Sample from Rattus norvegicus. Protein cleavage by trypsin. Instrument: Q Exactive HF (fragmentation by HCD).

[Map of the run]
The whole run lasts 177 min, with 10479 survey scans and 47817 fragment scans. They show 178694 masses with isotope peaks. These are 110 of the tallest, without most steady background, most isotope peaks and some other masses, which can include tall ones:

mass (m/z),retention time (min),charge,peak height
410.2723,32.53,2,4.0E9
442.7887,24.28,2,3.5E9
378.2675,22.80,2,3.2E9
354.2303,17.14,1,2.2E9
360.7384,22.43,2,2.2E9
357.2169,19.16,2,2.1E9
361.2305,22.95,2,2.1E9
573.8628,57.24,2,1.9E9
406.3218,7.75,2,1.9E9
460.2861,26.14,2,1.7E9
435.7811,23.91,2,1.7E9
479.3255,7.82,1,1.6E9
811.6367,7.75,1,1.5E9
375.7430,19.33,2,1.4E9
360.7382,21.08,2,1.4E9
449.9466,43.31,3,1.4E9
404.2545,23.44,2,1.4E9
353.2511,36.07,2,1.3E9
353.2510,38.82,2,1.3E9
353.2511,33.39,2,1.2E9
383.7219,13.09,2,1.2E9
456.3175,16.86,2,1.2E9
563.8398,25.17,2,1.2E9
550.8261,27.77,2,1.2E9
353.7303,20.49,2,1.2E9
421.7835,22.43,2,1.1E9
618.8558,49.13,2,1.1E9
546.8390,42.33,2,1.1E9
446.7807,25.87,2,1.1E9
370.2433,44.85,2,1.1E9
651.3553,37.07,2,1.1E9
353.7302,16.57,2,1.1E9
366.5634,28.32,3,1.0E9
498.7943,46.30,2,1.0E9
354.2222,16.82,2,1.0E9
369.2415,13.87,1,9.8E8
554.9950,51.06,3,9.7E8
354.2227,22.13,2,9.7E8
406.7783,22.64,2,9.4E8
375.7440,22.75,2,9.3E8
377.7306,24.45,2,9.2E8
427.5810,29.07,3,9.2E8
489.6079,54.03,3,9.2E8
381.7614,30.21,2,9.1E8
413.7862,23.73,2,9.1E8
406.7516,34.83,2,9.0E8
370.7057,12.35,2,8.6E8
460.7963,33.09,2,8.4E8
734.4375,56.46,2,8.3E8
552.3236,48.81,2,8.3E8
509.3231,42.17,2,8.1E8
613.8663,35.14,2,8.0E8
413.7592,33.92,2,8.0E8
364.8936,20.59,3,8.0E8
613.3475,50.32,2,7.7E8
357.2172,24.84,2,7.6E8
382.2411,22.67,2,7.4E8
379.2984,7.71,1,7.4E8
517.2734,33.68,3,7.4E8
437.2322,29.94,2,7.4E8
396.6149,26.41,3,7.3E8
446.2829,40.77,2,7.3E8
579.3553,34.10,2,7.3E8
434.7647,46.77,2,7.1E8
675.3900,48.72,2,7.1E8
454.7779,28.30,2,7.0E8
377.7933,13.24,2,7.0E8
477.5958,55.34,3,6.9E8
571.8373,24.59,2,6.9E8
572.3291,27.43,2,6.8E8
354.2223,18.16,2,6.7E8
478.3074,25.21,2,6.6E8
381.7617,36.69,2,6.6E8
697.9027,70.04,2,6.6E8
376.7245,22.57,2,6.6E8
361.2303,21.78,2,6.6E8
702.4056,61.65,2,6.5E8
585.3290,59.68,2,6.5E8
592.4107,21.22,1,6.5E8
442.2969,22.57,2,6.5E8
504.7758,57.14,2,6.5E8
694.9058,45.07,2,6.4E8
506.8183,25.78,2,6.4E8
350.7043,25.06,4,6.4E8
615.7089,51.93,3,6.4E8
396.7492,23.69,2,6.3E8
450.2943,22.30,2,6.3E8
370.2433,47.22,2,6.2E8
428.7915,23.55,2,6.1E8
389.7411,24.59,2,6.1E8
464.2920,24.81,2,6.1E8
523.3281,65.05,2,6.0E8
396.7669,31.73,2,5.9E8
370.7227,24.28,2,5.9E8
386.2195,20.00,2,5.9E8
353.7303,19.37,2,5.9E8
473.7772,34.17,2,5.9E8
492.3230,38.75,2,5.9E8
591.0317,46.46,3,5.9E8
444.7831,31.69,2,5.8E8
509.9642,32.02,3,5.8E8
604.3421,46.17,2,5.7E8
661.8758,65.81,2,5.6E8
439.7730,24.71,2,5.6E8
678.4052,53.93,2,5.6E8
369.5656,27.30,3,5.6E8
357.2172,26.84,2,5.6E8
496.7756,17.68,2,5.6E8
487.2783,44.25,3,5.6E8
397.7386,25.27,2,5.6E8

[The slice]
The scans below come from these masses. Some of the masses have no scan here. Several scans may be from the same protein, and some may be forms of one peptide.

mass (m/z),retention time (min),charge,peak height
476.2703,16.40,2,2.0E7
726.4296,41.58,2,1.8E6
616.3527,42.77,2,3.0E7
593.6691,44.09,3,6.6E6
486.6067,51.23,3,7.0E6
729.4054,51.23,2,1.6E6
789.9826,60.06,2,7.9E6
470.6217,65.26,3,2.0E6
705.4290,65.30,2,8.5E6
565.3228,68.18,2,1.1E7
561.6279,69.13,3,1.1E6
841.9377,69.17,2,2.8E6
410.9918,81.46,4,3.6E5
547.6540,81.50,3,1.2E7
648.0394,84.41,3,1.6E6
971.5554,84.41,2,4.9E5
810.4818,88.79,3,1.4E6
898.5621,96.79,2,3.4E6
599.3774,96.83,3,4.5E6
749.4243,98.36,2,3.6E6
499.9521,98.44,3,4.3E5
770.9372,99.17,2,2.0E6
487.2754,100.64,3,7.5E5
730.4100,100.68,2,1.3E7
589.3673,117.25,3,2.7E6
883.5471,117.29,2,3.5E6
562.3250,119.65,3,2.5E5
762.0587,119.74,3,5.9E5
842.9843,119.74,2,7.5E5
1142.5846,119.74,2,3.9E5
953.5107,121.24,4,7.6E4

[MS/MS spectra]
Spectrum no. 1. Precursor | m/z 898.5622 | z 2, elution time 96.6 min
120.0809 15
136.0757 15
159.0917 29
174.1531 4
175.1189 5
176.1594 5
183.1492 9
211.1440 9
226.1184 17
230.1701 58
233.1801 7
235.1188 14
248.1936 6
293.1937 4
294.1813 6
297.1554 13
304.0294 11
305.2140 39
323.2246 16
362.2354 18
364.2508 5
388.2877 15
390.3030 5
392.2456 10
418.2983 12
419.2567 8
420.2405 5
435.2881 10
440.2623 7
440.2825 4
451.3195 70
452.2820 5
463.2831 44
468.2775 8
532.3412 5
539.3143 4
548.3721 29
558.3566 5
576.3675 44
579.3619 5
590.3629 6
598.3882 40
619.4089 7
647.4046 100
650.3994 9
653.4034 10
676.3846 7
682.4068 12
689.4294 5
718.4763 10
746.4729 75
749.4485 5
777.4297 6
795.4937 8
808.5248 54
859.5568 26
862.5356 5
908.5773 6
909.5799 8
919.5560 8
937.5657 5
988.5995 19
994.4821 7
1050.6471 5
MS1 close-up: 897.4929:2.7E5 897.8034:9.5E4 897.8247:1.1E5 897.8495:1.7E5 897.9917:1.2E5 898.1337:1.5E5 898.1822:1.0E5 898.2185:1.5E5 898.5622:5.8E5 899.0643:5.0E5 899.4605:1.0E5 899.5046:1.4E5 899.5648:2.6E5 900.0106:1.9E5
Fragment matches: {"y1+": 451.3195, "y2+": 598.3882, "y4+": 808.5248, "y5+": 937.5657, "y6+": 1050.6471, "b1+": 362.2354, "b2+": 463.2831, "b3+": 576.3675, "b4+": 647.4046, "b5+": 746.4729, "b6+": 859.5568, "b7+": 988.5995, "y5-H2O+": 919.5560, "b3-H2O+": 558.3566, "a2+": 435.2881, "a3+": 548.3721, "a4+": 619.4089, "a5+": 718.4763, "int. PI-CO": 183.1492, "int. PI": 211.1440, "immonium F": 120.0809, "intact tag": 305.2140}
Candidates, best first:
1) (+304.21)-GTIAVIEPIFK(+304.21), near certain, 99%
Source protein: Cytochrome P450 2B1 (Cyp2b1, P00176) (or a close relative)

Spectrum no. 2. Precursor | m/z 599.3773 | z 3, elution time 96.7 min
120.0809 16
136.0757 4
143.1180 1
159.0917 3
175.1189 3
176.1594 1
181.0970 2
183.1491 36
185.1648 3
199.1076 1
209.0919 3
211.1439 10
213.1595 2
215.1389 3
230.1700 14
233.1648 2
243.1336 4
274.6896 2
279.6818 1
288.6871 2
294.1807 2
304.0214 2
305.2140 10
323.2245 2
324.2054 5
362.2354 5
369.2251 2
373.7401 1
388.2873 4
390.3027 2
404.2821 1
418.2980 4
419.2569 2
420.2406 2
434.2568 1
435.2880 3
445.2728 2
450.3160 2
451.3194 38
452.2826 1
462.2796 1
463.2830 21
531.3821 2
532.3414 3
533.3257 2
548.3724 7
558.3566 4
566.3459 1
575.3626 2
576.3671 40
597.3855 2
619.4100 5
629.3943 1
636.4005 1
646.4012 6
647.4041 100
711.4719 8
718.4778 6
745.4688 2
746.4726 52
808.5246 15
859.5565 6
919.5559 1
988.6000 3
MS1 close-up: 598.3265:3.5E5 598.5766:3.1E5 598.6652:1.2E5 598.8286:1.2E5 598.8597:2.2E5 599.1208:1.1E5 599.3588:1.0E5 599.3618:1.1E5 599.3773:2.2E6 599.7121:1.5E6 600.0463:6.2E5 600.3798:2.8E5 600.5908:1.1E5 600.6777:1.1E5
The same neutral mass as scan 1, at another charge and at about the same time. The peaks in common include scan 1's b2+, b3+, b4+, b5+, b6+, b7+, y1+ and y4+.
Fragment matches: {"y1+": 451.3194, "y3+": 711.4719, "y4+": 808.5246, "y7++": 575.3626, "b1+": 362.2354, "b2+": 463.2830, "b3+": 576.3671, "b4+": 647.4041, "b5+": 746.4726, "b6+": 859.5565, "b7+": 988.6000, "y5-H2O+": 919.5559, "b2-H2O+": 445.2728, "b3-H2O+": 558.3566, "b4-H2O+": 629.3943, "a2+": 435.2880, "a3+": 548.3724, "a4+": 619.4100, "a5+": 718.4778, "int. PI-CO": 183.1491, "int. VI-CO": 185.1648, "int. PI": 211.1439, "int. VI": 213.1595, "int. TI": 215.1389, "int. IE": 243.1336, "immonium F": 120.0809, "intact tag": 305.2140}
Candidates, best first:
1) (+304.21)-GTIAVIEPIFK(+304.21), near certain, 99%
Source protein: Cytochrome P450 2B1 (Cyp2b1, P00176) (or a close relative)

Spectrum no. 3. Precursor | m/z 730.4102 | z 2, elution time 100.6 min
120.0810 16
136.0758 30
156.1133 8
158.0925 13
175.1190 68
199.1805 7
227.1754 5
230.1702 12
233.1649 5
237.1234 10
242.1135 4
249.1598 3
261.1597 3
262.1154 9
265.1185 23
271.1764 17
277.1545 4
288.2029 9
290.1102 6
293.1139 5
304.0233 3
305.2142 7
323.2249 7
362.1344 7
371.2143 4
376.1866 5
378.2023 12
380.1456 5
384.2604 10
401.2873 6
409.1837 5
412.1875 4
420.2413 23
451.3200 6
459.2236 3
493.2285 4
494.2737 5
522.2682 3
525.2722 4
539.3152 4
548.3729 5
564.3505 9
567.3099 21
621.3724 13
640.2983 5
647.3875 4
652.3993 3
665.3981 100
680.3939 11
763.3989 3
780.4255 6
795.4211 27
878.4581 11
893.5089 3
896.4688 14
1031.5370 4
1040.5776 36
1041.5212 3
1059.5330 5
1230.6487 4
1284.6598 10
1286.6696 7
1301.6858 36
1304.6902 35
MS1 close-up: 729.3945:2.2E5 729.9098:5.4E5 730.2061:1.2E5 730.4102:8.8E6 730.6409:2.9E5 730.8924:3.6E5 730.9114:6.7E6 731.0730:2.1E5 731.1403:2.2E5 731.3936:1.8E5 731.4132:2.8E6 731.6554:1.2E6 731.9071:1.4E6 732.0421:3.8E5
Fragment matches: {"y1+": 175.1190, "y2+": 288.2029, "y3+": 401.2873, "y4+": 564.3505, "y5+": 665.3981, "y6+": 780.4255, "y7+": 893.5089, "y8+": 1040.5776, "b1+": 420.2413, "b2+": 567.3099, "b3+": 680.3939, "b4+": 795.4211, "b5+": 896.4688, "b6+": 1059.5330, "y1-NH3+": 158.0925, "y2-NH3+": 271.1764, "y3-NH3+": 384.2604, "y5-H2O+": 647.3875, "y6-NH3+": 763.3989, "b5-H2O+": 878.4581, "b6-H2O+": 1041.5212, "a2+": 539.3152, "a3+": 652.3993, "a6+": 1031.5370, "int. LL-CO": 199.1805, "int. LL": 227.1754, "int. FI-CO": 233.1649, "int. TY-CO": 237.1234, "int. YL-CO": 249.1598, "int. FI": 261.1597, "int. TY": 265.1185, "int. YL": 277.1545, "int. DTY-H2O": 362.1344, "int. FID": 376.1866, "int. TYL": 378.2023, "int. DTY": 380.1456, "int. IDTY": 493.2285, "immonium F": 120.0810, "immonium Y": 136.0758, "intact tag": 305.2142}
Candidates, best first:
1) (+304.21)-DFIDTYLLR, near certain, 99%
Source protein: Cytochrome P450 2B1 (Cyp2b1, P00176) (or a close relative)

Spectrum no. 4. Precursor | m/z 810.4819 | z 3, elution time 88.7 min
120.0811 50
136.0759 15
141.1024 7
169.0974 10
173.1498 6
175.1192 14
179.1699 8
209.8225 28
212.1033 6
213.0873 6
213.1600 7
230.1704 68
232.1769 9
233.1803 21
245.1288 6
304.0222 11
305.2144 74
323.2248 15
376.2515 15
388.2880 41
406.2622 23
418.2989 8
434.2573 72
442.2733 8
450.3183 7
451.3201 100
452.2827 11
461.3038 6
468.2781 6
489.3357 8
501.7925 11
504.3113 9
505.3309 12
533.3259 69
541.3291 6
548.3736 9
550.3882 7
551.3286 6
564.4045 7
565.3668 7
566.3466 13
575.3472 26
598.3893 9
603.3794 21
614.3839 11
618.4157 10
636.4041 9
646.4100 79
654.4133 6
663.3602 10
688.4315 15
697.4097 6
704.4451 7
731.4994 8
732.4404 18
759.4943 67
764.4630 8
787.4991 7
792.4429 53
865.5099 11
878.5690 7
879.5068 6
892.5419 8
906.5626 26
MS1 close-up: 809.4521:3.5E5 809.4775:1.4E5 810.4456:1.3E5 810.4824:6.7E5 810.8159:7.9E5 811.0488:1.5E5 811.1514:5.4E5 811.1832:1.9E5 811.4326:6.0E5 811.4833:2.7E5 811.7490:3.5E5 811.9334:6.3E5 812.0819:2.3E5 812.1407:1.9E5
Fragment matches: {"y1+": 451.3201, "y2+": 566.3466, "y4+": 792.4429, "b1+": 434.2573, "b2+": 533.3259, "b3+": 646.4100, "b4+": 759.4943, "b5+": 906.5626, "a1+": 406.2622, "a2+": 505.3309, "a3+": 618.4157, "a4+": 731.4994, "a5+": 878.5690, "int. PA-CO": 141.1024, "int. PA": 169.0974, "int. VL": 213.1600, "int. FP": 245.1288, "int. PAMK(+304.21)": 732.4404, "immonium F": 120.0811, "intact tag": 305.2144}
Candidates, best first:
1) (+304.21)-EVLLFPAMK(+304.21)PEDK(+304.21), near certain, 99%
Source protein: Lysine--tRNA ligase (Kars1, Q5XIM7)

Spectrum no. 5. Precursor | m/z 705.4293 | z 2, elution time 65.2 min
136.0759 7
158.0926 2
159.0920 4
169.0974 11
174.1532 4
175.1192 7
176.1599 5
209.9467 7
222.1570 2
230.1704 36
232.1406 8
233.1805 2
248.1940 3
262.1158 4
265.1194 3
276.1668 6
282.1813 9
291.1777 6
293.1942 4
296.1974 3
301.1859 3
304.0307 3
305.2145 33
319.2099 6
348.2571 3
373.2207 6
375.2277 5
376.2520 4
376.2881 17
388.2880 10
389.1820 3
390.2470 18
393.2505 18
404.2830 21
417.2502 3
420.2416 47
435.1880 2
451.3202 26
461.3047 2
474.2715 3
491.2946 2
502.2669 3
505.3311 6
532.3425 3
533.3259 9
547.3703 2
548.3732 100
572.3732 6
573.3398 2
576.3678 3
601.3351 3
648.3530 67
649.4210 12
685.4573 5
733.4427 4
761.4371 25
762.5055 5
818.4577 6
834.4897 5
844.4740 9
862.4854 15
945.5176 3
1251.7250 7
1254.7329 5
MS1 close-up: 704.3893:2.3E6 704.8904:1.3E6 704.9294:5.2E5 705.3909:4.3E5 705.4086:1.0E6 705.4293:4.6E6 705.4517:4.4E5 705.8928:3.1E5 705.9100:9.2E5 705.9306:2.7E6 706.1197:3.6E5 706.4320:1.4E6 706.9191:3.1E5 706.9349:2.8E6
Fragment matches: {"y1+": 451.3202, "y2+": 548.3732, "y3+": 649.4210, "y4+": 762.5055, "b1+": 420.2416, "b2+": 533.3259, "b3+": 648.3530, "b4+": 761.4371, "b5+": 862.4854, "b5-H2O+": 844.4740, "a2+": 505.3311, "a4+": 733.4427, "a5+": 834.4897, "intact tag": 305.2145}
Candidates, best first:
1) (+304.21)-DIDLTPK(+304.21), near certain, 99%
Source protein: Cytochrome P450 2B1 (Cyp2b1, P00176) (or a close relative)

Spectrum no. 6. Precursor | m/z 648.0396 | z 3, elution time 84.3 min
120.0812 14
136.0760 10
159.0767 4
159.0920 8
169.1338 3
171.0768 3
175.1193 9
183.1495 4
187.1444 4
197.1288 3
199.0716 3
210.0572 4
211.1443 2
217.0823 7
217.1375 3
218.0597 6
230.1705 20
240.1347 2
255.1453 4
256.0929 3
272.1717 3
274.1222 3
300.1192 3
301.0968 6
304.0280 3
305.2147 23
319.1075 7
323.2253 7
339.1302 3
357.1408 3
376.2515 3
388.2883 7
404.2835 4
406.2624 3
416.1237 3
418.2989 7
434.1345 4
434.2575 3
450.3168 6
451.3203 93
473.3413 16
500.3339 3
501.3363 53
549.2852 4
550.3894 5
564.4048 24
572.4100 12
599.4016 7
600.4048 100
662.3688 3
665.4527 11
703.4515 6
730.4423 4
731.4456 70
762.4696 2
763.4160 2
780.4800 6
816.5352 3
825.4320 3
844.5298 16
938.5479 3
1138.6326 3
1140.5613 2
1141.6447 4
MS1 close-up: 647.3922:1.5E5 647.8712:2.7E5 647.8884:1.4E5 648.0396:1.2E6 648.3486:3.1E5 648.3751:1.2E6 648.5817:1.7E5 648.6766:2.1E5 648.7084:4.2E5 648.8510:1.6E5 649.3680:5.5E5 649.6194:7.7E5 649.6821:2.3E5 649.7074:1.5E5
Fragment matches: {"y1+": 451.3203, "y2+": 564.4048, "y3+": 665.4527, "y4+": 780.4800, "y6+": 938.5479, "b2+": 501.3363, "b3+": 600.4048, "b4+": 731.4456, "b5+": 844.5298, "y4-H2O+": 762.4696, "a2+": 473.3413, "a3+": 572.4100, "a4+": 703.4515, "a5+": 816.5352, "int. GT": 159.0767, "int. TD-H2O": 199.0716, "int. TD": 217.0823, "int. C(+57.02)G": 218.0597, "int. LC(+57.02)": 274.1222, "int. C(+57.02)GT-H2O": 301.0968, "int. C(+57.02)GT": 319.1075, "int. C(+57.02)GTD": 434.1345, "intact tag": 305.2147}
Candidates, best first:
1) (+304.21)-PVVMLC(+57.02)GTDTIK(+304.21), near certain, 99%
Source protein: Cytochrome P450 2B1 (Cyp2b1, P00176) (or a close relative)

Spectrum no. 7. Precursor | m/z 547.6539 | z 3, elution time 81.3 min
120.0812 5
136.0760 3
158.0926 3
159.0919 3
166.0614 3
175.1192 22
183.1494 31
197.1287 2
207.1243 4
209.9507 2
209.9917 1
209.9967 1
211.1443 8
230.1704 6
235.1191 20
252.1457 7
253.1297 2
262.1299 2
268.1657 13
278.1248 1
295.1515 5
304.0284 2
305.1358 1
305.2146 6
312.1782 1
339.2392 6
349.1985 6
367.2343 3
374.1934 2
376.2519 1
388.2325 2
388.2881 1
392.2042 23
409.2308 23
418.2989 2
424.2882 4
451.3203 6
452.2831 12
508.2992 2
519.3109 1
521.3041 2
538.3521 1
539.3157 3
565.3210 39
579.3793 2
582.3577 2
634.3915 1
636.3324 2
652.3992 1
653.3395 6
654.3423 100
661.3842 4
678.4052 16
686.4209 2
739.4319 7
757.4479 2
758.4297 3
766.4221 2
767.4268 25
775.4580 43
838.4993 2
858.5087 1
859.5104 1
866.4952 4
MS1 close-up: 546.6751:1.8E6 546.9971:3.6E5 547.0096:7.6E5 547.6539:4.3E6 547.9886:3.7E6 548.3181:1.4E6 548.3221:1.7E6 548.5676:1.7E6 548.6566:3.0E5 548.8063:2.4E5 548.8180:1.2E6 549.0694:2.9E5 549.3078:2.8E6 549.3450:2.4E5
Fragment matches: {"y1+": 175.1192, "y2+": 312.1782, "y3+": 409.2308, "y4+": 508.2992, "y5+": 565.3210, "y6+": 678.4052, "y7+": 775.4580, "y7++": 388.2325, "b1+": 452.2831, "b2+": 539.3157, "b3+": 654.3423, "b4+": 767.4268, "b5+": 866.4952, "y1-NH3+": 158.0926, "y2-NH3+": 295.1515, "y3-NH3+": 392.2042, "y6-NH3+": 661.3842, "y7-NH3+": 758.4297, "b2-H2O+": 521.3041, "b3-H2O+": 636.3324, "a1+": 424.2882, "a4+": 739.4319, "a5+": 838.4993, "int. PI-CO": 183.1494, "int. VP": 197.1287, "int. PH-CO": 207.1243, "int. PI": 211.1443, "int. PH": 235.1191, "int. PIG": 268.1657, "int. VPIG": 367.2343, "immonium F": 120.0812, "intact tag": 305.2146}
Candidates, best first:
1) (+304.21)-FSDLVPIGVPHR, near certain, 99%
Source protein: Cytochrome P450 2B1 (Cyp2b1, P00176)

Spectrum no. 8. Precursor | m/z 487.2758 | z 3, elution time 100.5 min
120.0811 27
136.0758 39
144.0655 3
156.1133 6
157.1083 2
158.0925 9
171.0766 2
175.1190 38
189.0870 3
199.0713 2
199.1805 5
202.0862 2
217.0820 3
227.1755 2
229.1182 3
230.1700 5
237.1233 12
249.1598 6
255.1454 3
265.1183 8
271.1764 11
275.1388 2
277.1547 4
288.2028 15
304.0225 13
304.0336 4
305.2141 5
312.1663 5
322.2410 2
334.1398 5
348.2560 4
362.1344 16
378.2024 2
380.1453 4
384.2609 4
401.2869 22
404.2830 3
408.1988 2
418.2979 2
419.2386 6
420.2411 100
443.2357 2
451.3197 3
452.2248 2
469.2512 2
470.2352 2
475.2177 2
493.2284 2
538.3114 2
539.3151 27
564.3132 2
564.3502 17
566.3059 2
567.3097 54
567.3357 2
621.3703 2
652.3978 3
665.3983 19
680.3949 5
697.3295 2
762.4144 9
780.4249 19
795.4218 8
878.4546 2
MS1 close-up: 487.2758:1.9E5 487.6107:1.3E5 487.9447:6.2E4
The same neutral mass as scan 3, at another charge and at about the same time. Shared peaks include scan 3's b3+, b4+, y1+, y2+, y3+, y4+, y5+ and y6+.
Fragment matches: {"y1+": 175.1190, "y2+": 288.2028, "y3+": 401.2869, "y4+": 564.3502, "y5+": 665.3983, "y6+": 780.4249, "b1+": 420.2411, "b2+": 567.3097, "b3+": 680.3949, "b4+": 795.4218, "y1-H2O+": 157.1083, "y1-NH3+": 158.0925, "y2-NH3+": 271.1764, "y3-NH3+": 384.2609, "y6-H2O+": 762.4144, "b5-H2O+": 878.4546, "a2+": 539.3151, "a3+": 652.3978, "int. DT-CO": 189.0870, "int. DT-H2O": 199.0713, "int. LL-CO": 199.1805, "int. DT": 217.0820, "int. LL": 227.1755, "int. ID": 229.1182, "int. TY-CO": 237.1233, "int. YL-CO": 249.1598, "int. TY": 265.1183, "int. YL": 277.1547, "int. DTY-H2O": 362.1344, "int. TYL": 378.2024, "int. DTY": 380.1453, "int. IDTY": 493.2284, "immonium F": 120.0811, "immonium Y": 136.0758, "intact tag": 305.2141}
Candidates, best first:
1) (+304.21)-DFIDTYLLR, near certain, 99%
Source protein: Cytochrome P450 2B1 (Cyp2b1, P00176) (or a close relative)

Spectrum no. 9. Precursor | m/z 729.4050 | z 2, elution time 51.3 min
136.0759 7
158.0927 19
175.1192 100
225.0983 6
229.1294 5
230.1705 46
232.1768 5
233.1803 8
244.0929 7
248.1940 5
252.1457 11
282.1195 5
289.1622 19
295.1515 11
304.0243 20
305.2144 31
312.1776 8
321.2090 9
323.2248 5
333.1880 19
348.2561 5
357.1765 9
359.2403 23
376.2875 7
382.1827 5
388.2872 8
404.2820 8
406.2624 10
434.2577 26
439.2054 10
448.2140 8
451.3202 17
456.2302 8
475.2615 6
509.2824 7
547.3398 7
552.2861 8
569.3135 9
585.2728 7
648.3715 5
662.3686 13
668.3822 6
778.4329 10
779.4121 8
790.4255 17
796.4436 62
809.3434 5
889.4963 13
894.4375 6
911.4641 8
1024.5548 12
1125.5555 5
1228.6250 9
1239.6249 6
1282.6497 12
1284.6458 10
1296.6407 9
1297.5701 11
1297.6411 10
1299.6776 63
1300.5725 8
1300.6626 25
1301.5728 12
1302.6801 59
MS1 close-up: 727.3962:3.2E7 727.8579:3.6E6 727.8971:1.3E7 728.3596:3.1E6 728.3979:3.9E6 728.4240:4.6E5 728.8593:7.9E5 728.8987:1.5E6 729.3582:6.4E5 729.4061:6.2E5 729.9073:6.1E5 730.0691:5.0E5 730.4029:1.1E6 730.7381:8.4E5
Fragment matches: {"y1+": 175.1192, "y2+": 312.1776, "y4+": 456.2302, "y5+": 569.3135, "y6+": 668.3822, "y7+": 796.4436, "y8+": 911.4641, "y9+": 1024.5548, "b1+": 434.2577, "b2+": 547.3398, "b3+": 662.3686, "b4+": 790.4255, "b5+": 889.4963, "y1-NH3+": 158.0927, "y2-NH3+": 295.1515, "y3-NH3+": 382.1827, "y4-NH3+": 439.2054, "y5-NH3+": 552.2861, "y7-H2O+": 778.4329, "y7-NH3+": 779.4121, "y8-NH3+": 894.4375, "a1+": 406.2624, "int. GSH": 282.1195, "int. IDQ": 357.1765, "intact tag": 305.2144}
Candidates, best first:
1) (+304.21)-EIDQVIGSHR, near certain, 99%
Source protein: Cytochrome P450 2B1 (Cyp2b1, P00176) (or a close relative)

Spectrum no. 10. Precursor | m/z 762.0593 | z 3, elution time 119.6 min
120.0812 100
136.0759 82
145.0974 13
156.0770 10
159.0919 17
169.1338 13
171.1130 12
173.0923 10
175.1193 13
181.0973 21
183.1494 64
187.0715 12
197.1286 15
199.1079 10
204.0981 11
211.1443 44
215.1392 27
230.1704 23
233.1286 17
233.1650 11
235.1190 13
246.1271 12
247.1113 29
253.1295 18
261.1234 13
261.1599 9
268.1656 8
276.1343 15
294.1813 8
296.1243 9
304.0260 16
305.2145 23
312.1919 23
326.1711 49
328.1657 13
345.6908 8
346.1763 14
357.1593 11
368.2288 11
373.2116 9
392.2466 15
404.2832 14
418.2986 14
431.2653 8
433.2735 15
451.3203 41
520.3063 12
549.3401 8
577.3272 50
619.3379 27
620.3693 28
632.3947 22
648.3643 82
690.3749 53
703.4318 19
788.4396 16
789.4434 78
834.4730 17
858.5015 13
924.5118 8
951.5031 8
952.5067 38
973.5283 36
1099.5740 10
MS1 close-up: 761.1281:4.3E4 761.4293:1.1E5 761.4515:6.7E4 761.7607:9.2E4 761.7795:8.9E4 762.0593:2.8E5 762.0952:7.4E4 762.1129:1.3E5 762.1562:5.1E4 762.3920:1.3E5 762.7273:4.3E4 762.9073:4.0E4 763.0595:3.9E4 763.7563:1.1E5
Fragment matches: {"y2+": 204.0981, "b1+": 392.2466, "b2+": 520.3063, "b3+": 577.3272, "b4+": 648.3643, "b6+": 858.5015, "b7+": 973.5283, "y2-NH3+": 187.0715, "a4+": 620.3693, "int. PLD": 326.1711, "int. PTF-H2O": 328.1657, "int. PTF": 346.1763, "immonium F": 120.0812, "intact tag": 305.2145}
Candidates, best first:
1) (+304.21)-SQGAPLDPTFLFQC(+57.02)ITAN, very likely, 90%
Source protein: Cytochrome P450 2B1 (Cyp2b1, P00176) (or a close relative)

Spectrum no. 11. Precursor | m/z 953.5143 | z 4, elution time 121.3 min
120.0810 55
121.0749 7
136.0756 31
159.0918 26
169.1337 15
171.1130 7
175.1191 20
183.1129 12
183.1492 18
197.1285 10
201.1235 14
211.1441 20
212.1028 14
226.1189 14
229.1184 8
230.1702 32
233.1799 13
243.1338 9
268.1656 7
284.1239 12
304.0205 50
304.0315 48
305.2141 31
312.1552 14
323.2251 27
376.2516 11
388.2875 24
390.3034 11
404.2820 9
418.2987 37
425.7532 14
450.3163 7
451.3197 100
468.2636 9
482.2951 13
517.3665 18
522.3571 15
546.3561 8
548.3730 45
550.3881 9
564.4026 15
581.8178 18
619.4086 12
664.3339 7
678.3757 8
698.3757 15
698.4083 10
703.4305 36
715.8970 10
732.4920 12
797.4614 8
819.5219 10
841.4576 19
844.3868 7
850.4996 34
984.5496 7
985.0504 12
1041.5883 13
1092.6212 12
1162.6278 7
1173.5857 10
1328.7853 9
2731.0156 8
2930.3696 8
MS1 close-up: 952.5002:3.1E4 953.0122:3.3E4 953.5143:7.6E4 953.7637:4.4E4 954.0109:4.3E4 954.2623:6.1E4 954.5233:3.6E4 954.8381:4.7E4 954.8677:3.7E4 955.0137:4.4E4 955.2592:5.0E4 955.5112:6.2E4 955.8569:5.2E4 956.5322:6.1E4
Fragment matches: {"y1+": 451.3197, "y2+": 522.3571, "y4+": 732.4920, "y5+": 819.5219, "b1+": 418.2987, "b2+": 517.3665, "b4+": 703.4305, "b5+": 850.4996, "b7+": 1092.6212, "a1+": 390.3034, "immonium F": 120.0810, "intact tag": 305.2141}
Candidates, best first:
1) (+304.21)-LVGEFLEVTC(+57.02)ISPTFIC(+57.02)DHPQIMSPLAK(+304.21), very likely, 90%
Source protein: Lysine--tRNA ligase (Kars1, Q5XIM7)

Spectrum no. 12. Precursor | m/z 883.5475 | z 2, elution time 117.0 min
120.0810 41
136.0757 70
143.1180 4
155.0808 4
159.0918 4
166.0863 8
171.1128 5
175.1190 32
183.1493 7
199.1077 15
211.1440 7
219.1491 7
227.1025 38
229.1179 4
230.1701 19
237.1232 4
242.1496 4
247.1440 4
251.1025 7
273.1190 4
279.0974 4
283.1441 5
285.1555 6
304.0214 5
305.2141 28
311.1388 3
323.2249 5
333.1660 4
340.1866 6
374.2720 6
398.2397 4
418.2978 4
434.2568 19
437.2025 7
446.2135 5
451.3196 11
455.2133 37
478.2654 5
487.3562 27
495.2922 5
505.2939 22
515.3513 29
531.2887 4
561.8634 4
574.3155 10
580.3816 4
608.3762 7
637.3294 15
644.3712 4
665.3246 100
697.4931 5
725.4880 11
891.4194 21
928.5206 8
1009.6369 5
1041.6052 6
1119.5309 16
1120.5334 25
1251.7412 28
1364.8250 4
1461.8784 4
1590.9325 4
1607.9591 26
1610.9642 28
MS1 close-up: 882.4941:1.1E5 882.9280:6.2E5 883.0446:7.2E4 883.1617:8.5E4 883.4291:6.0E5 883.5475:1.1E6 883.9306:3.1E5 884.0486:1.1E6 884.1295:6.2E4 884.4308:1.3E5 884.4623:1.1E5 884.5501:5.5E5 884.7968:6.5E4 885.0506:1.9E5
Fragment matches: {"y1+": 175.1190, "y4+": 531.2887, "y5+": 644.3712, "y8+": 928.5206, "y9+": 1041.6052, "y11+": 1251.7412, "y12+": 1364.8250, "b2+": 515.3513, "b4+": 725.4880, "b7+": 1009.6369, "y2-NH3+": 273.1190, "a1+": 374.2720, "a2+": 487.3562, "a4+": 697.4931, "intact tag": 305.2141}
Candidates, best first:
1) (+304.21)-PLPLLGNLLQLDR, near certain, 99%
Source protein: Cytochrome P450 2B1 (Cyp2b1, P00176) (or a close relative)

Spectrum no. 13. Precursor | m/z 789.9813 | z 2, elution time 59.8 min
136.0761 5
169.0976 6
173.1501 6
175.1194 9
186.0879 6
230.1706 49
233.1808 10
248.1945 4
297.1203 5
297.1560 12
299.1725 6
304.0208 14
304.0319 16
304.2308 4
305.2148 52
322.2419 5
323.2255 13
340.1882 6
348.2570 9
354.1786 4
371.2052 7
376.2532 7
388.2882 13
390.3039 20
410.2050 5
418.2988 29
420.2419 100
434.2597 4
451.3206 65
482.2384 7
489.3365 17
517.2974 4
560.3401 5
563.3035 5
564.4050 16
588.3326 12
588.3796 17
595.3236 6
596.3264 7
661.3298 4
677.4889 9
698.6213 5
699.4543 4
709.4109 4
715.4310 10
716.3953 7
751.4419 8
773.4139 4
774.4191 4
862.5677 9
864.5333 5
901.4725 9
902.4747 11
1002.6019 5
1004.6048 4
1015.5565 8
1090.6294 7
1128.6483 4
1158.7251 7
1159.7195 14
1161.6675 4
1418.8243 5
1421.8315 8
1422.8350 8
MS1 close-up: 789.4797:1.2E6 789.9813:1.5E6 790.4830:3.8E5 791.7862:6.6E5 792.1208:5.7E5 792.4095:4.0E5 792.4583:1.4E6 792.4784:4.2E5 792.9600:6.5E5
Fragment matches: {"y1+": 451.3206, "y2+": 588.3796, "y3+": 751.4419, "y4+": 864.5333, "y6+": 1090.6294, "y7+": 1161.6675, "b1+": 418.2988, "b2+": 489.3365, "b4+": 715.4310, "b7+": 1128.6483, "a1+": 390.3039, "int. PEL": 340.1882, "immonium Y": 136.0761, "intact tag": 305.2148}
Candidates, best first:
1) (+304.21)-IAPELYHK(+304.21), very likely, 90%
Source protein: Lysine--tRNA ligase (Kars1, Q5XIM7)

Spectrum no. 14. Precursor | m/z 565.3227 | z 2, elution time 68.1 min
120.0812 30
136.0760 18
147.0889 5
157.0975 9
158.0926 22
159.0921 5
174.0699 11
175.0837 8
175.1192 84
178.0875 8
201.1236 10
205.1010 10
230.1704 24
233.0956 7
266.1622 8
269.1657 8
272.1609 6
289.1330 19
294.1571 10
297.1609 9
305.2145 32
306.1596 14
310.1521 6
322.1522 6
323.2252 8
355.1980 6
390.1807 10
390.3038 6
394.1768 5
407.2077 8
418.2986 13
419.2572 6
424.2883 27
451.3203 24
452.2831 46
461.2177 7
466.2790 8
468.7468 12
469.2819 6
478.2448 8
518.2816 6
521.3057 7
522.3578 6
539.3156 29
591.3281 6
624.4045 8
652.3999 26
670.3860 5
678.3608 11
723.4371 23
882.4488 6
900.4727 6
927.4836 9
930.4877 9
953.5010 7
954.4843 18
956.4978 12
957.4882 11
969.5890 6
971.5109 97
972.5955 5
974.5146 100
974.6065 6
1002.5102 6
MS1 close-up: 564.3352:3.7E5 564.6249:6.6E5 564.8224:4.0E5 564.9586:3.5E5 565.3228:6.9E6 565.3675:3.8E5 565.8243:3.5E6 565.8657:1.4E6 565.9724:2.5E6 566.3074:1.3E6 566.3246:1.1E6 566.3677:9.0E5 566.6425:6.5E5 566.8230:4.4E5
Fragment matches: {"y1+": 175.1192, "y2+": 306.1596, "y3+": 407.2077, "y4+": 478.2448, "y5+": 591.3281, "y6+": 678.3608, "b1+": 452.2831, "b2+": 539.3156, "b3+": 652.3999, "b4+": 723.4371, "y1-NH3+": 158.0926, "y2-NH3+": 289.1330, "y3-NH3+": 390.1807, "y4-NH3+": 461.2177, "b2-H2O+": 521.3057, "a1+": 424.2883, "a3+": 624.4045, "int. SLA": 272.1609, "immonium F": 120.0812, "intact tag": 305.2145}
Candidates, best first:
1) (+304.21)-FSLATMR, near certain, 99%
Source protein: Cytochrome P450 2B1 (Cyp2b1, P00176) (or a close relative)

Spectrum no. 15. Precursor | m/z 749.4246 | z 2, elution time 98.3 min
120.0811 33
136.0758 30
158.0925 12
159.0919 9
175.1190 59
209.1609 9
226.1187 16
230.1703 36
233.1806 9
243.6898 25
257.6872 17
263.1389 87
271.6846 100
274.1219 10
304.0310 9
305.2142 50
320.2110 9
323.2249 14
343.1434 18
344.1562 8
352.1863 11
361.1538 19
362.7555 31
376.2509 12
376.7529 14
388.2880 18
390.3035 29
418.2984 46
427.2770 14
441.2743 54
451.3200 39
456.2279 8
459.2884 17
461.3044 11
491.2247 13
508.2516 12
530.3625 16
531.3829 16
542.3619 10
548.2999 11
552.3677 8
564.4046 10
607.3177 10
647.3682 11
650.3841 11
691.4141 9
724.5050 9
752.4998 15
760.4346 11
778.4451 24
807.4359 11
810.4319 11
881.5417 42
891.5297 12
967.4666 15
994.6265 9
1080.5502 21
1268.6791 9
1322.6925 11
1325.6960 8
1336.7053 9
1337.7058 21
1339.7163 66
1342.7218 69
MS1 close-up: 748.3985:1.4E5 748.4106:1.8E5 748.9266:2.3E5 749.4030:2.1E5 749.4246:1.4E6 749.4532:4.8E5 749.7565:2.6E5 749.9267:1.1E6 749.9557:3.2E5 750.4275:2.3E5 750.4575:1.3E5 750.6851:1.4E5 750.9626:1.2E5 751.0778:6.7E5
Fragment matches: {"y1+": 175.1190, "y4+": 508.2516, "y5+": 607.3177, "y7+": 807.4359, "y8+": 967.4666, "y9+": 1080.5502, "b1+": 418.2984, "b2+": 531.3829, "b3+": 691.4141, "b4+": 778.4451, "b5+": 891.5297, "y1-NH3+": 158.0925, "y3-NH3+": 344.1562, "y4-NH3+": 491.2247, "b4-H2O+": 760.4346, "a1+": 390.3035, "int. IC(+57.02)S-H2O": 343.1434, "int. IC(+57.02)S": 361.1538, "immonium F": 120.0811, "intact tag": 305.2142}
Candidates, best first:
1) (+304.21)-IIC(+57.02)SIVFGER, near certain, 99%
Source protein: Cytochrome P450 2B1 (Cyp2b1, P00176) (or a close relative)

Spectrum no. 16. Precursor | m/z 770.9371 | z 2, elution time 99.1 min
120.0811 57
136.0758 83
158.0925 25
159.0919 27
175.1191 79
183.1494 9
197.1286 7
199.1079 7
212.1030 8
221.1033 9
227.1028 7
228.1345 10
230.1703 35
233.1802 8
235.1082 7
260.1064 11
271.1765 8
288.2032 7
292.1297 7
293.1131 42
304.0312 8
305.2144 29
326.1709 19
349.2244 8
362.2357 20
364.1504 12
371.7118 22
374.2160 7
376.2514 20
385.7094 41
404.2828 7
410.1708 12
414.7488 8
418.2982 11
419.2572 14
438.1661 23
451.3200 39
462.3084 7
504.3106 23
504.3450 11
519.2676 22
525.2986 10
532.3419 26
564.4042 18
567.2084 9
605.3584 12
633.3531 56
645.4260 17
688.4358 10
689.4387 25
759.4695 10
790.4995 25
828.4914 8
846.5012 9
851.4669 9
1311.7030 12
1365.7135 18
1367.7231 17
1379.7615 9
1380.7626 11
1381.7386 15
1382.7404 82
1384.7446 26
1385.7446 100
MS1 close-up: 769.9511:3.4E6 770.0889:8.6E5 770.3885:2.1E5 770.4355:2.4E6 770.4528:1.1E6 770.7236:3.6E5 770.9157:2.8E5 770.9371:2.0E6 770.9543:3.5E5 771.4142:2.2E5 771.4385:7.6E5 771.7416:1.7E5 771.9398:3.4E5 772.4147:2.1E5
Fragment matches: {"y1+": 175.1191, "y2+": 288.2032, "b1+": 362.2357, "b2+": 419.2572, "b3+": 532.3419, "b4+": 645.4260, "b5+": 759.4695, "b6+": 846.5012, "y1-NH3+": 158.0925, "y2-NH3+": 271.1765, "b6-H2O+": 828.4914, "a3+": 504.3450, "immonium F": 120.0811, "intact tag": 305.2144}
Candidates, best first:
1) (+304.21)-GGLLNSFMQLR at M+1, near certain, 99%
Source protein: Cytochrome P450 2B1 (Cyp2b1, P00176) (or a close relative)

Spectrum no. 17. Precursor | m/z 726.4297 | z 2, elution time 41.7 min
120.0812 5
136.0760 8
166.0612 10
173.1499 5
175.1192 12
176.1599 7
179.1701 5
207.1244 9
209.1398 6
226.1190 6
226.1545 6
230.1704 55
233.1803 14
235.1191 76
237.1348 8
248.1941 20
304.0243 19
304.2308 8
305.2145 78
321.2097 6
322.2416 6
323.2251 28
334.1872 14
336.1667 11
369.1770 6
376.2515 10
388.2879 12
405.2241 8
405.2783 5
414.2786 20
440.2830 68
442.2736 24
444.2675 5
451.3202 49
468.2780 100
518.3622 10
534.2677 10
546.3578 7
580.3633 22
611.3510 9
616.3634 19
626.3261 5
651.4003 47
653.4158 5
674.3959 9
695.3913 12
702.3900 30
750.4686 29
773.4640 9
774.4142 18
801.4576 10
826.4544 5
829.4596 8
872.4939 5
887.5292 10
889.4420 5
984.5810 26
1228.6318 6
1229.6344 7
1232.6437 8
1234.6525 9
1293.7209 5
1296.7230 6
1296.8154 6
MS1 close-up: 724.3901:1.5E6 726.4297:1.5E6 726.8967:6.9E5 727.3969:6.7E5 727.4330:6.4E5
Fragment matches: {"y1+": 451.3202, "y2+": 580.3633, "y3+": 651.4003, "y4+": 750.4686, "y5+": 887.5292, "y5++": 444.2675, "y6+": 984.5810, "b1+": 468.2780, "b3+": 702.3900, "b4+": 801.4576, "b5+": 872.4939, "a1+": 440.2830, "a3+": 674.3959, "a4+": 773.4640, "int. PHV": 334.1872, "int. PHVA": 405.2241, "int. PHVAE": 534.2677, "immonium Y": 136.0760, "intact tag": 305.2145}
Candidates, best first:
1) (+304.21)-YPHVAEK(+304.21), near certain, 99%
Source protein: Cytochrome P450 2B1 (Cyp2b1, P00176) (or a close relative)

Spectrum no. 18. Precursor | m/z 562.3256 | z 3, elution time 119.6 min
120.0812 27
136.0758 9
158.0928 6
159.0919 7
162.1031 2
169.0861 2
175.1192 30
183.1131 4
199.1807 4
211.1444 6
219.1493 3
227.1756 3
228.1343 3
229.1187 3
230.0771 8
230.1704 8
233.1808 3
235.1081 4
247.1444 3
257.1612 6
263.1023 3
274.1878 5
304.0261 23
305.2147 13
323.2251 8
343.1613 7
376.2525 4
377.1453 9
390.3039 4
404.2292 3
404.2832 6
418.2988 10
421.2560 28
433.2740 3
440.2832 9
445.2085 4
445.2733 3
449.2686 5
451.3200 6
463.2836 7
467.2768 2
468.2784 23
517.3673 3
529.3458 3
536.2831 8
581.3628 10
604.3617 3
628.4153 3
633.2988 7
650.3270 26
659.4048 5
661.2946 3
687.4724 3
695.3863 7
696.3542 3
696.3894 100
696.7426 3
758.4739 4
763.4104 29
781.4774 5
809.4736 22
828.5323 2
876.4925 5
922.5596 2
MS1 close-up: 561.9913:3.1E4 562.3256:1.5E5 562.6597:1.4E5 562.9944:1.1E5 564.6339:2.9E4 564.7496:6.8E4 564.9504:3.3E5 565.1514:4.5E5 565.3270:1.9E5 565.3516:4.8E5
Fragment matches: {"y1+": 175.1192, "y2+": 274.1878, "y3+": 421.2560, "y4+": 536.2831, "y5+": 650.3270, "y6+": 763.4104, "y7+": 876.4925, "b1+": 468.2784, "b2+": 581.3628, "b3+": 696.3894, "b4+": 809.4736, "b5+": 922.5596, "y1-NH3+": 158.0928, "y2-NH3+": 257.1612, "y3-NH3+": 404.2292, "y5-NH3+": 633.2988, "a1+": 440.2832, "a4+": 781.4774, "int. LI-CO": 199.1807, "int. FV-CO": 219.1493, "int. LI": 227.1756, "int. LN": 228.1343, "int. LD": 229.1187, "int. ND": 230.0771, "int. DF-CO": 235.1081, "int. FV": 247.1444, "int. DF": 263.1023, "int. LND": 343.1613, "int. NDF": 377.1453, "immonium F": 120.0812, "immonium Y": 136.0758, "intact tag": 305.2147}
Candidates, best first:
1) (+304.21)-YLDLILNDFVR, near certain, 99%
Source protein: Lysine--tRNA ligase (Kars1, Q5XIM7)

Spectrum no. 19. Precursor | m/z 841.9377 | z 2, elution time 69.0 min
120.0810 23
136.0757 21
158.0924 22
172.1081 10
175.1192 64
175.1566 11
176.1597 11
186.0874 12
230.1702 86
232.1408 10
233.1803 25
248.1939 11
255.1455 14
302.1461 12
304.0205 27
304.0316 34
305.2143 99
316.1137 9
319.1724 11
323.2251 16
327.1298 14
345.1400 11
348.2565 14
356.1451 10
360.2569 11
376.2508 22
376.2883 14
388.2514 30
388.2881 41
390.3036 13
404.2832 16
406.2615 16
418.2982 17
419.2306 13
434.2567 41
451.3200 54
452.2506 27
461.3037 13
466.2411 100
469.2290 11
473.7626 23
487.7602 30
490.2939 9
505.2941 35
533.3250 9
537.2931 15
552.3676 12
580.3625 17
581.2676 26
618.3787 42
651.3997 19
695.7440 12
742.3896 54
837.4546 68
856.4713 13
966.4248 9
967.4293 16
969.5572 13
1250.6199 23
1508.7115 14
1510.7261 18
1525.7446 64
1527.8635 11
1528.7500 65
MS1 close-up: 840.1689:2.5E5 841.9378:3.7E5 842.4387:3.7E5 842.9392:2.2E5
Fragment matches: {"y1+": 175.1192, "y2+": 232.1408, "y3+": 319.1724, "y4+": 466.2411, "y5+": 581.2676, "y9+": 966.4248, "b1+": 434.2567, "b2+": 505.2941, "b3+": 618.3787, "y1-NH3+": 158.0924, "y3-NH3+": 302.1461, "a1+": 406.2615, "int. AED": 316.1137, "immonium F": 120.0810, "intact tag": 305.2143}
Candidates, best first:
1) (+304.21)-EALVGQAEDFSGR, near certain, 99%
Source protein: Cytochrome P450 2B1 (Cyp2b1, P00176) (or a close relative)

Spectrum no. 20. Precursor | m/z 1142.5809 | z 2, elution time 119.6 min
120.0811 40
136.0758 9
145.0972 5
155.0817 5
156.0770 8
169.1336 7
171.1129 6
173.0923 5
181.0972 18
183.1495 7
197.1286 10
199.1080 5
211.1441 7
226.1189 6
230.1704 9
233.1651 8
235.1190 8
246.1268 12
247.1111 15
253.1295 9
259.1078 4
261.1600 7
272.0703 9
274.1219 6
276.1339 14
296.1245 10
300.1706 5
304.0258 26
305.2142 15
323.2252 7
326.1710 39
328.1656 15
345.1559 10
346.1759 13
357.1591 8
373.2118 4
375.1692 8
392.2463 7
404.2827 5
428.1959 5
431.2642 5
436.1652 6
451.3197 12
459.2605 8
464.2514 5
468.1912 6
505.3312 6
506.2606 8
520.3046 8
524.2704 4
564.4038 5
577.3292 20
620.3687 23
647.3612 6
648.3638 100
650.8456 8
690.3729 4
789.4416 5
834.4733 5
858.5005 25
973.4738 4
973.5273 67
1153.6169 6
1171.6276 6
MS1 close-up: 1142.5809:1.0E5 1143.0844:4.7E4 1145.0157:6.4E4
Same neutral mass as scan 10, in a different charge state and at about the same time. Recurring here: scan 10's b1+, b2+, b3+, b4+, b6+ and b7+.
Fragment matches: {"b1+": 392.2463, "b2+": 520.3046, "b3+": 577.3292, "b4+": 648.3638, "b6+": 858.5005, "b7+": 973.5273, "b9+": 1171.6276, "b9-H2O+": 1153.6169, "a4+": 620.3687, "int. GAP": 226.1189, "int. PLD": 326.1710, "int. PTF-H2O": 328.1656, "int. PTF": 346.1759, "int. C(+57.02)IT-H2O": 357.1591, "int. C(+57.02)IT": 375.1692, "int. FQC(+57.02)": 436.1652, "int. PTFL": 459.2605, "int. PLDPT": 524.2704, "immonium F": 120.0811, "intact tag": 305.2142}
Candidates, best first:
1) (+304.21)-SQGAPLDPTFLFQC(+57.02)ITAN, toss-up, 60%
2) none of these, toss-up, 40%
Source protein: Cytochrome P450 2B1 (Cyp2b1, P00176) (or a close relative), if the peptide is right

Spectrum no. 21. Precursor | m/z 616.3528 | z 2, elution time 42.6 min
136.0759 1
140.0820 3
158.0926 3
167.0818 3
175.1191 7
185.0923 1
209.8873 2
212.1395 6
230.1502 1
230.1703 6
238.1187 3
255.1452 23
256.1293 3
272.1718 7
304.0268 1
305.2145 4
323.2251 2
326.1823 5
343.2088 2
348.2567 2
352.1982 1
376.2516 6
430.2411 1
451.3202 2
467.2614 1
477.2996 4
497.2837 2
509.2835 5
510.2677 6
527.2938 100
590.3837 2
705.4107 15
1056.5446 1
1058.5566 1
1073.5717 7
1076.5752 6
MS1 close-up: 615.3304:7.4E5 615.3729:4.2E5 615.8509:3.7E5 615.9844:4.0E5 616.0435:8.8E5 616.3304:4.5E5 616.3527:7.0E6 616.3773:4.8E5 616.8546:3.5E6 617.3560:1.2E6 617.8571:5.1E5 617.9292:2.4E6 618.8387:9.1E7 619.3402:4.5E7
Fragment matches: {"y1+": 175.1191, "y2+": 272.1718, "y3+": 343.2088, "y4+": 430.2411, "y5+": 527.2938, "b1+": 376.2516, "b2+": 477.2996, "b3+": 590.3837, "b4+": 705.4107, "y1-NH3+": 158.0926, "y2-NH3+": 255.1452, "y3-NH3+": 326.1823, "y5-H2O+": 509.2835, "y5-NH3+": 510.2677, "a1+": 348.2567, "int. PS-H2O": 167.0818, "int. PS": 185.0923, "int. PSA-H2O": 238.1187, "int. PSA": 256.1293, "intact tag": 305.2145}
Candidates, best first:
1) (+304.21)-ATLDPSAPR, near certain, 99%
Source protein: Cytochrome P450 2B1 (Cyp2b1, P00176) (or a close relative)

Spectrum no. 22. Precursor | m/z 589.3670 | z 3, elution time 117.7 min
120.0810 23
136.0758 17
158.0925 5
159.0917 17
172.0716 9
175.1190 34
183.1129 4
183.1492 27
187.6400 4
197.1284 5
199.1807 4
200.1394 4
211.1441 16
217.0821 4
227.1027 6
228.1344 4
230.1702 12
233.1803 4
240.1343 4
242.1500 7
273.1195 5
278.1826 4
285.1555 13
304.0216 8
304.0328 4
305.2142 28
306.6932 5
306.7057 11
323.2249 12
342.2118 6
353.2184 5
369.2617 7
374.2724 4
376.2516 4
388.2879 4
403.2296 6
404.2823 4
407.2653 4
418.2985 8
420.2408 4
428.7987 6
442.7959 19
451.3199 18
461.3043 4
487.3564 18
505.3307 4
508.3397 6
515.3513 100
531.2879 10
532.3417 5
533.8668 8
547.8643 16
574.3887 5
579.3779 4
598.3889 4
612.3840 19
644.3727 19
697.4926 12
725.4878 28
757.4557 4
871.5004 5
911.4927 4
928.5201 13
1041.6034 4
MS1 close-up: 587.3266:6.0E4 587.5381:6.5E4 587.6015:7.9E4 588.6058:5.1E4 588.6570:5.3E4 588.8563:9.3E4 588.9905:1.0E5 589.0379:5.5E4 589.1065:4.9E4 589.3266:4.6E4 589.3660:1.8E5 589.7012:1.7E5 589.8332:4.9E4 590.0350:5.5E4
Same neutral mass as scan 12, at another charge. The peaks in common include that scan's b2+, b4+, y1+, y4+, y5+, y8+ and y9+.
Fragment matches: {"y1+": 175.1190, "y3+": 403.2296, "y4+": 531.2879, "y5+": 644.3727, "y6+": 757.4557, "y7+": 871.5004, "y8+": 928.5201, "y9+": 1041.6034, "b2+": 515.3513, "b4+": 725.4878, "y1-NH3+": 158.0925, "y2-NH3+": 273.1195, "y8-NH3+": 911.4927, "a1+": 374.2724, "a2+": 487.3564, "a4+": 697.4926, "int. LGN": 285.1555, "intact tag": 305.2142}
Candidates, best first:
1) (+304.21)-PLPLLGNLLQLDR, near certain, 99%
Source protein: Cytochrome P450 2B1 (Cyp2b1, P00176) (or a close relative)

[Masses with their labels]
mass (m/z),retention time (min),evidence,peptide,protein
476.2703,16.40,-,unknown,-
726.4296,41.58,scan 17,(+304.21)-YPHVAEK(+304.21),Cyp2b1 (or a close relative)
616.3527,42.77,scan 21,(+304.21)-ATLDPSAPR,Cyp2b1 (or a close relative)
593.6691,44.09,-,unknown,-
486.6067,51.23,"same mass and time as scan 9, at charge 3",(+304.21)-EIDQVIGSHR,Cyp2b1 (or a close relative)
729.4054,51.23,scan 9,(+304.21)-EIDQVIGSHR,Cyp2b1 (or a close relative)
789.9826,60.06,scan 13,(+304.21)-IAPELYHK(+304.21),Kars1
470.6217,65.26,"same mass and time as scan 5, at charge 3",(+304.21)-DIDLTPK(+304.21),Cyp2b1 (or a close relative)
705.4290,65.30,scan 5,(+304.21)-DIDLTPK(+304.21),Cyp2b1 (or a close relative)
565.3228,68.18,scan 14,(+304.21)-FSLATMR,Cyp2b1 (or a close relative)
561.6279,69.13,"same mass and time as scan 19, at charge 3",(+304.21)-EALVGQAEDFSGR,Cyp2b1 (or a close relative)
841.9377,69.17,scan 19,(+304.21)-EALVGQAEDFSGR,Cyp2b1 (or a close relative)
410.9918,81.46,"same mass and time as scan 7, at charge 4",(+304.21)-FSDLVPIGVPHR,Cyp2b1
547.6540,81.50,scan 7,(+304.21)-FSDLVPIGVPHR,Cyp2b1
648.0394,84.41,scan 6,(+304.21)-PVVMLC(+57.02)GTDTIK(+304.21),Cyp2b1 (or a close relative)
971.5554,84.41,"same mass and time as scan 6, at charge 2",(+304.21)-PVVMLC(+57.02)GTDTIK(+304.21),Cyp2b1 (or a close relative)
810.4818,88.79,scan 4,(+304.21)-EVLLFPAMK(+304.21)PEDK(+304.21),Kars1
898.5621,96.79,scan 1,(+304.21)-GTIAVIEPIFK(+304.21),Cyp2b1 (or a close relative)
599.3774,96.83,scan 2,(+304.21)-GTIAVIEPIFK(+304.21),Cyp2b1 (or a close relative)
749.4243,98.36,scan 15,(+304.21)-IIC(+57.02)SIVFGER,Cyp2b1 (or a close relative)
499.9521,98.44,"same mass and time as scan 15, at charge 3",(+304.21)-IIC(+57.02)SIVFGER,Cyp2b1 (or a close relative)
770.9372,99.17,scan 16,(+304.21)-GGLLNSFMQLR at M+1,Cyp2b1 (or a close relative)
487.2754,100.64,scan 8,(+304.21)-DFIDTYLLR,Cyp2b1 (or a close relative)
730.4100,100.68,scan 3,(+304.21)-DFIDTYLLR,Cyp2b1 (or a close relative)
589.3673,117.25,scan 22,(+304.21)-PLPLLGNLLQLDR,Cyp2b1 (or a close relative)
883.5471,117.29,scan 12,(+304.21)-PLPLLGNLLQLDR,Cyp2b1 (or a close relative)
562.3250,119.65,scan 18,(+304.21)-YLDLILNDFVR,Kars1
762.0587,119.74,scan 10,(+304.21)-SQGAPLDPTFLFQC(+57.02)ITAN,Cyp2b1 (or a close relative)
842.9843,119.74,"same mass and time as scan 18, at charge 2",(+304.21)-YLDLILNDFVR,Kars1
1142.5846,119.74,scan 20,(+304.21)-SQGAPLDPTFLFQC(+57.02)ITAN (uncertain),"Cyp2b1 (or a close relative), if the peptide is right"
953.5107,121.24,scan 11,(+304.21)-LVGEFLEVTC(+57.02)ISPTFIC(+57.02)DHPQIMSPLAK(+304.21),Kars1

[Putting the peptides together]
- Scans 1, 2, 3, 5, 6, 7, 8, 9, 10, 12, 14, 15, 16, 17, 19, 21 and 22: 14 peptides of Cytochrome P450 2B1 (Cyp2b1, P00176). These scans cover residues 36-59, 74-109, 127-133, 160-187, 254-271, 317-323, 327-336, 359-370 and 467-473 of its 491 residues. 13 of the peptides could also come from a close relative. Scan 20 may belong here too.
- Scans 4, 11, 13 and 18: 4 peptides of Lysine--tRNA ligase (Kars1, Q5XIM7). These scans cover residues 260-270, 327-334, 476-503 and 595-607 of its 626 residues.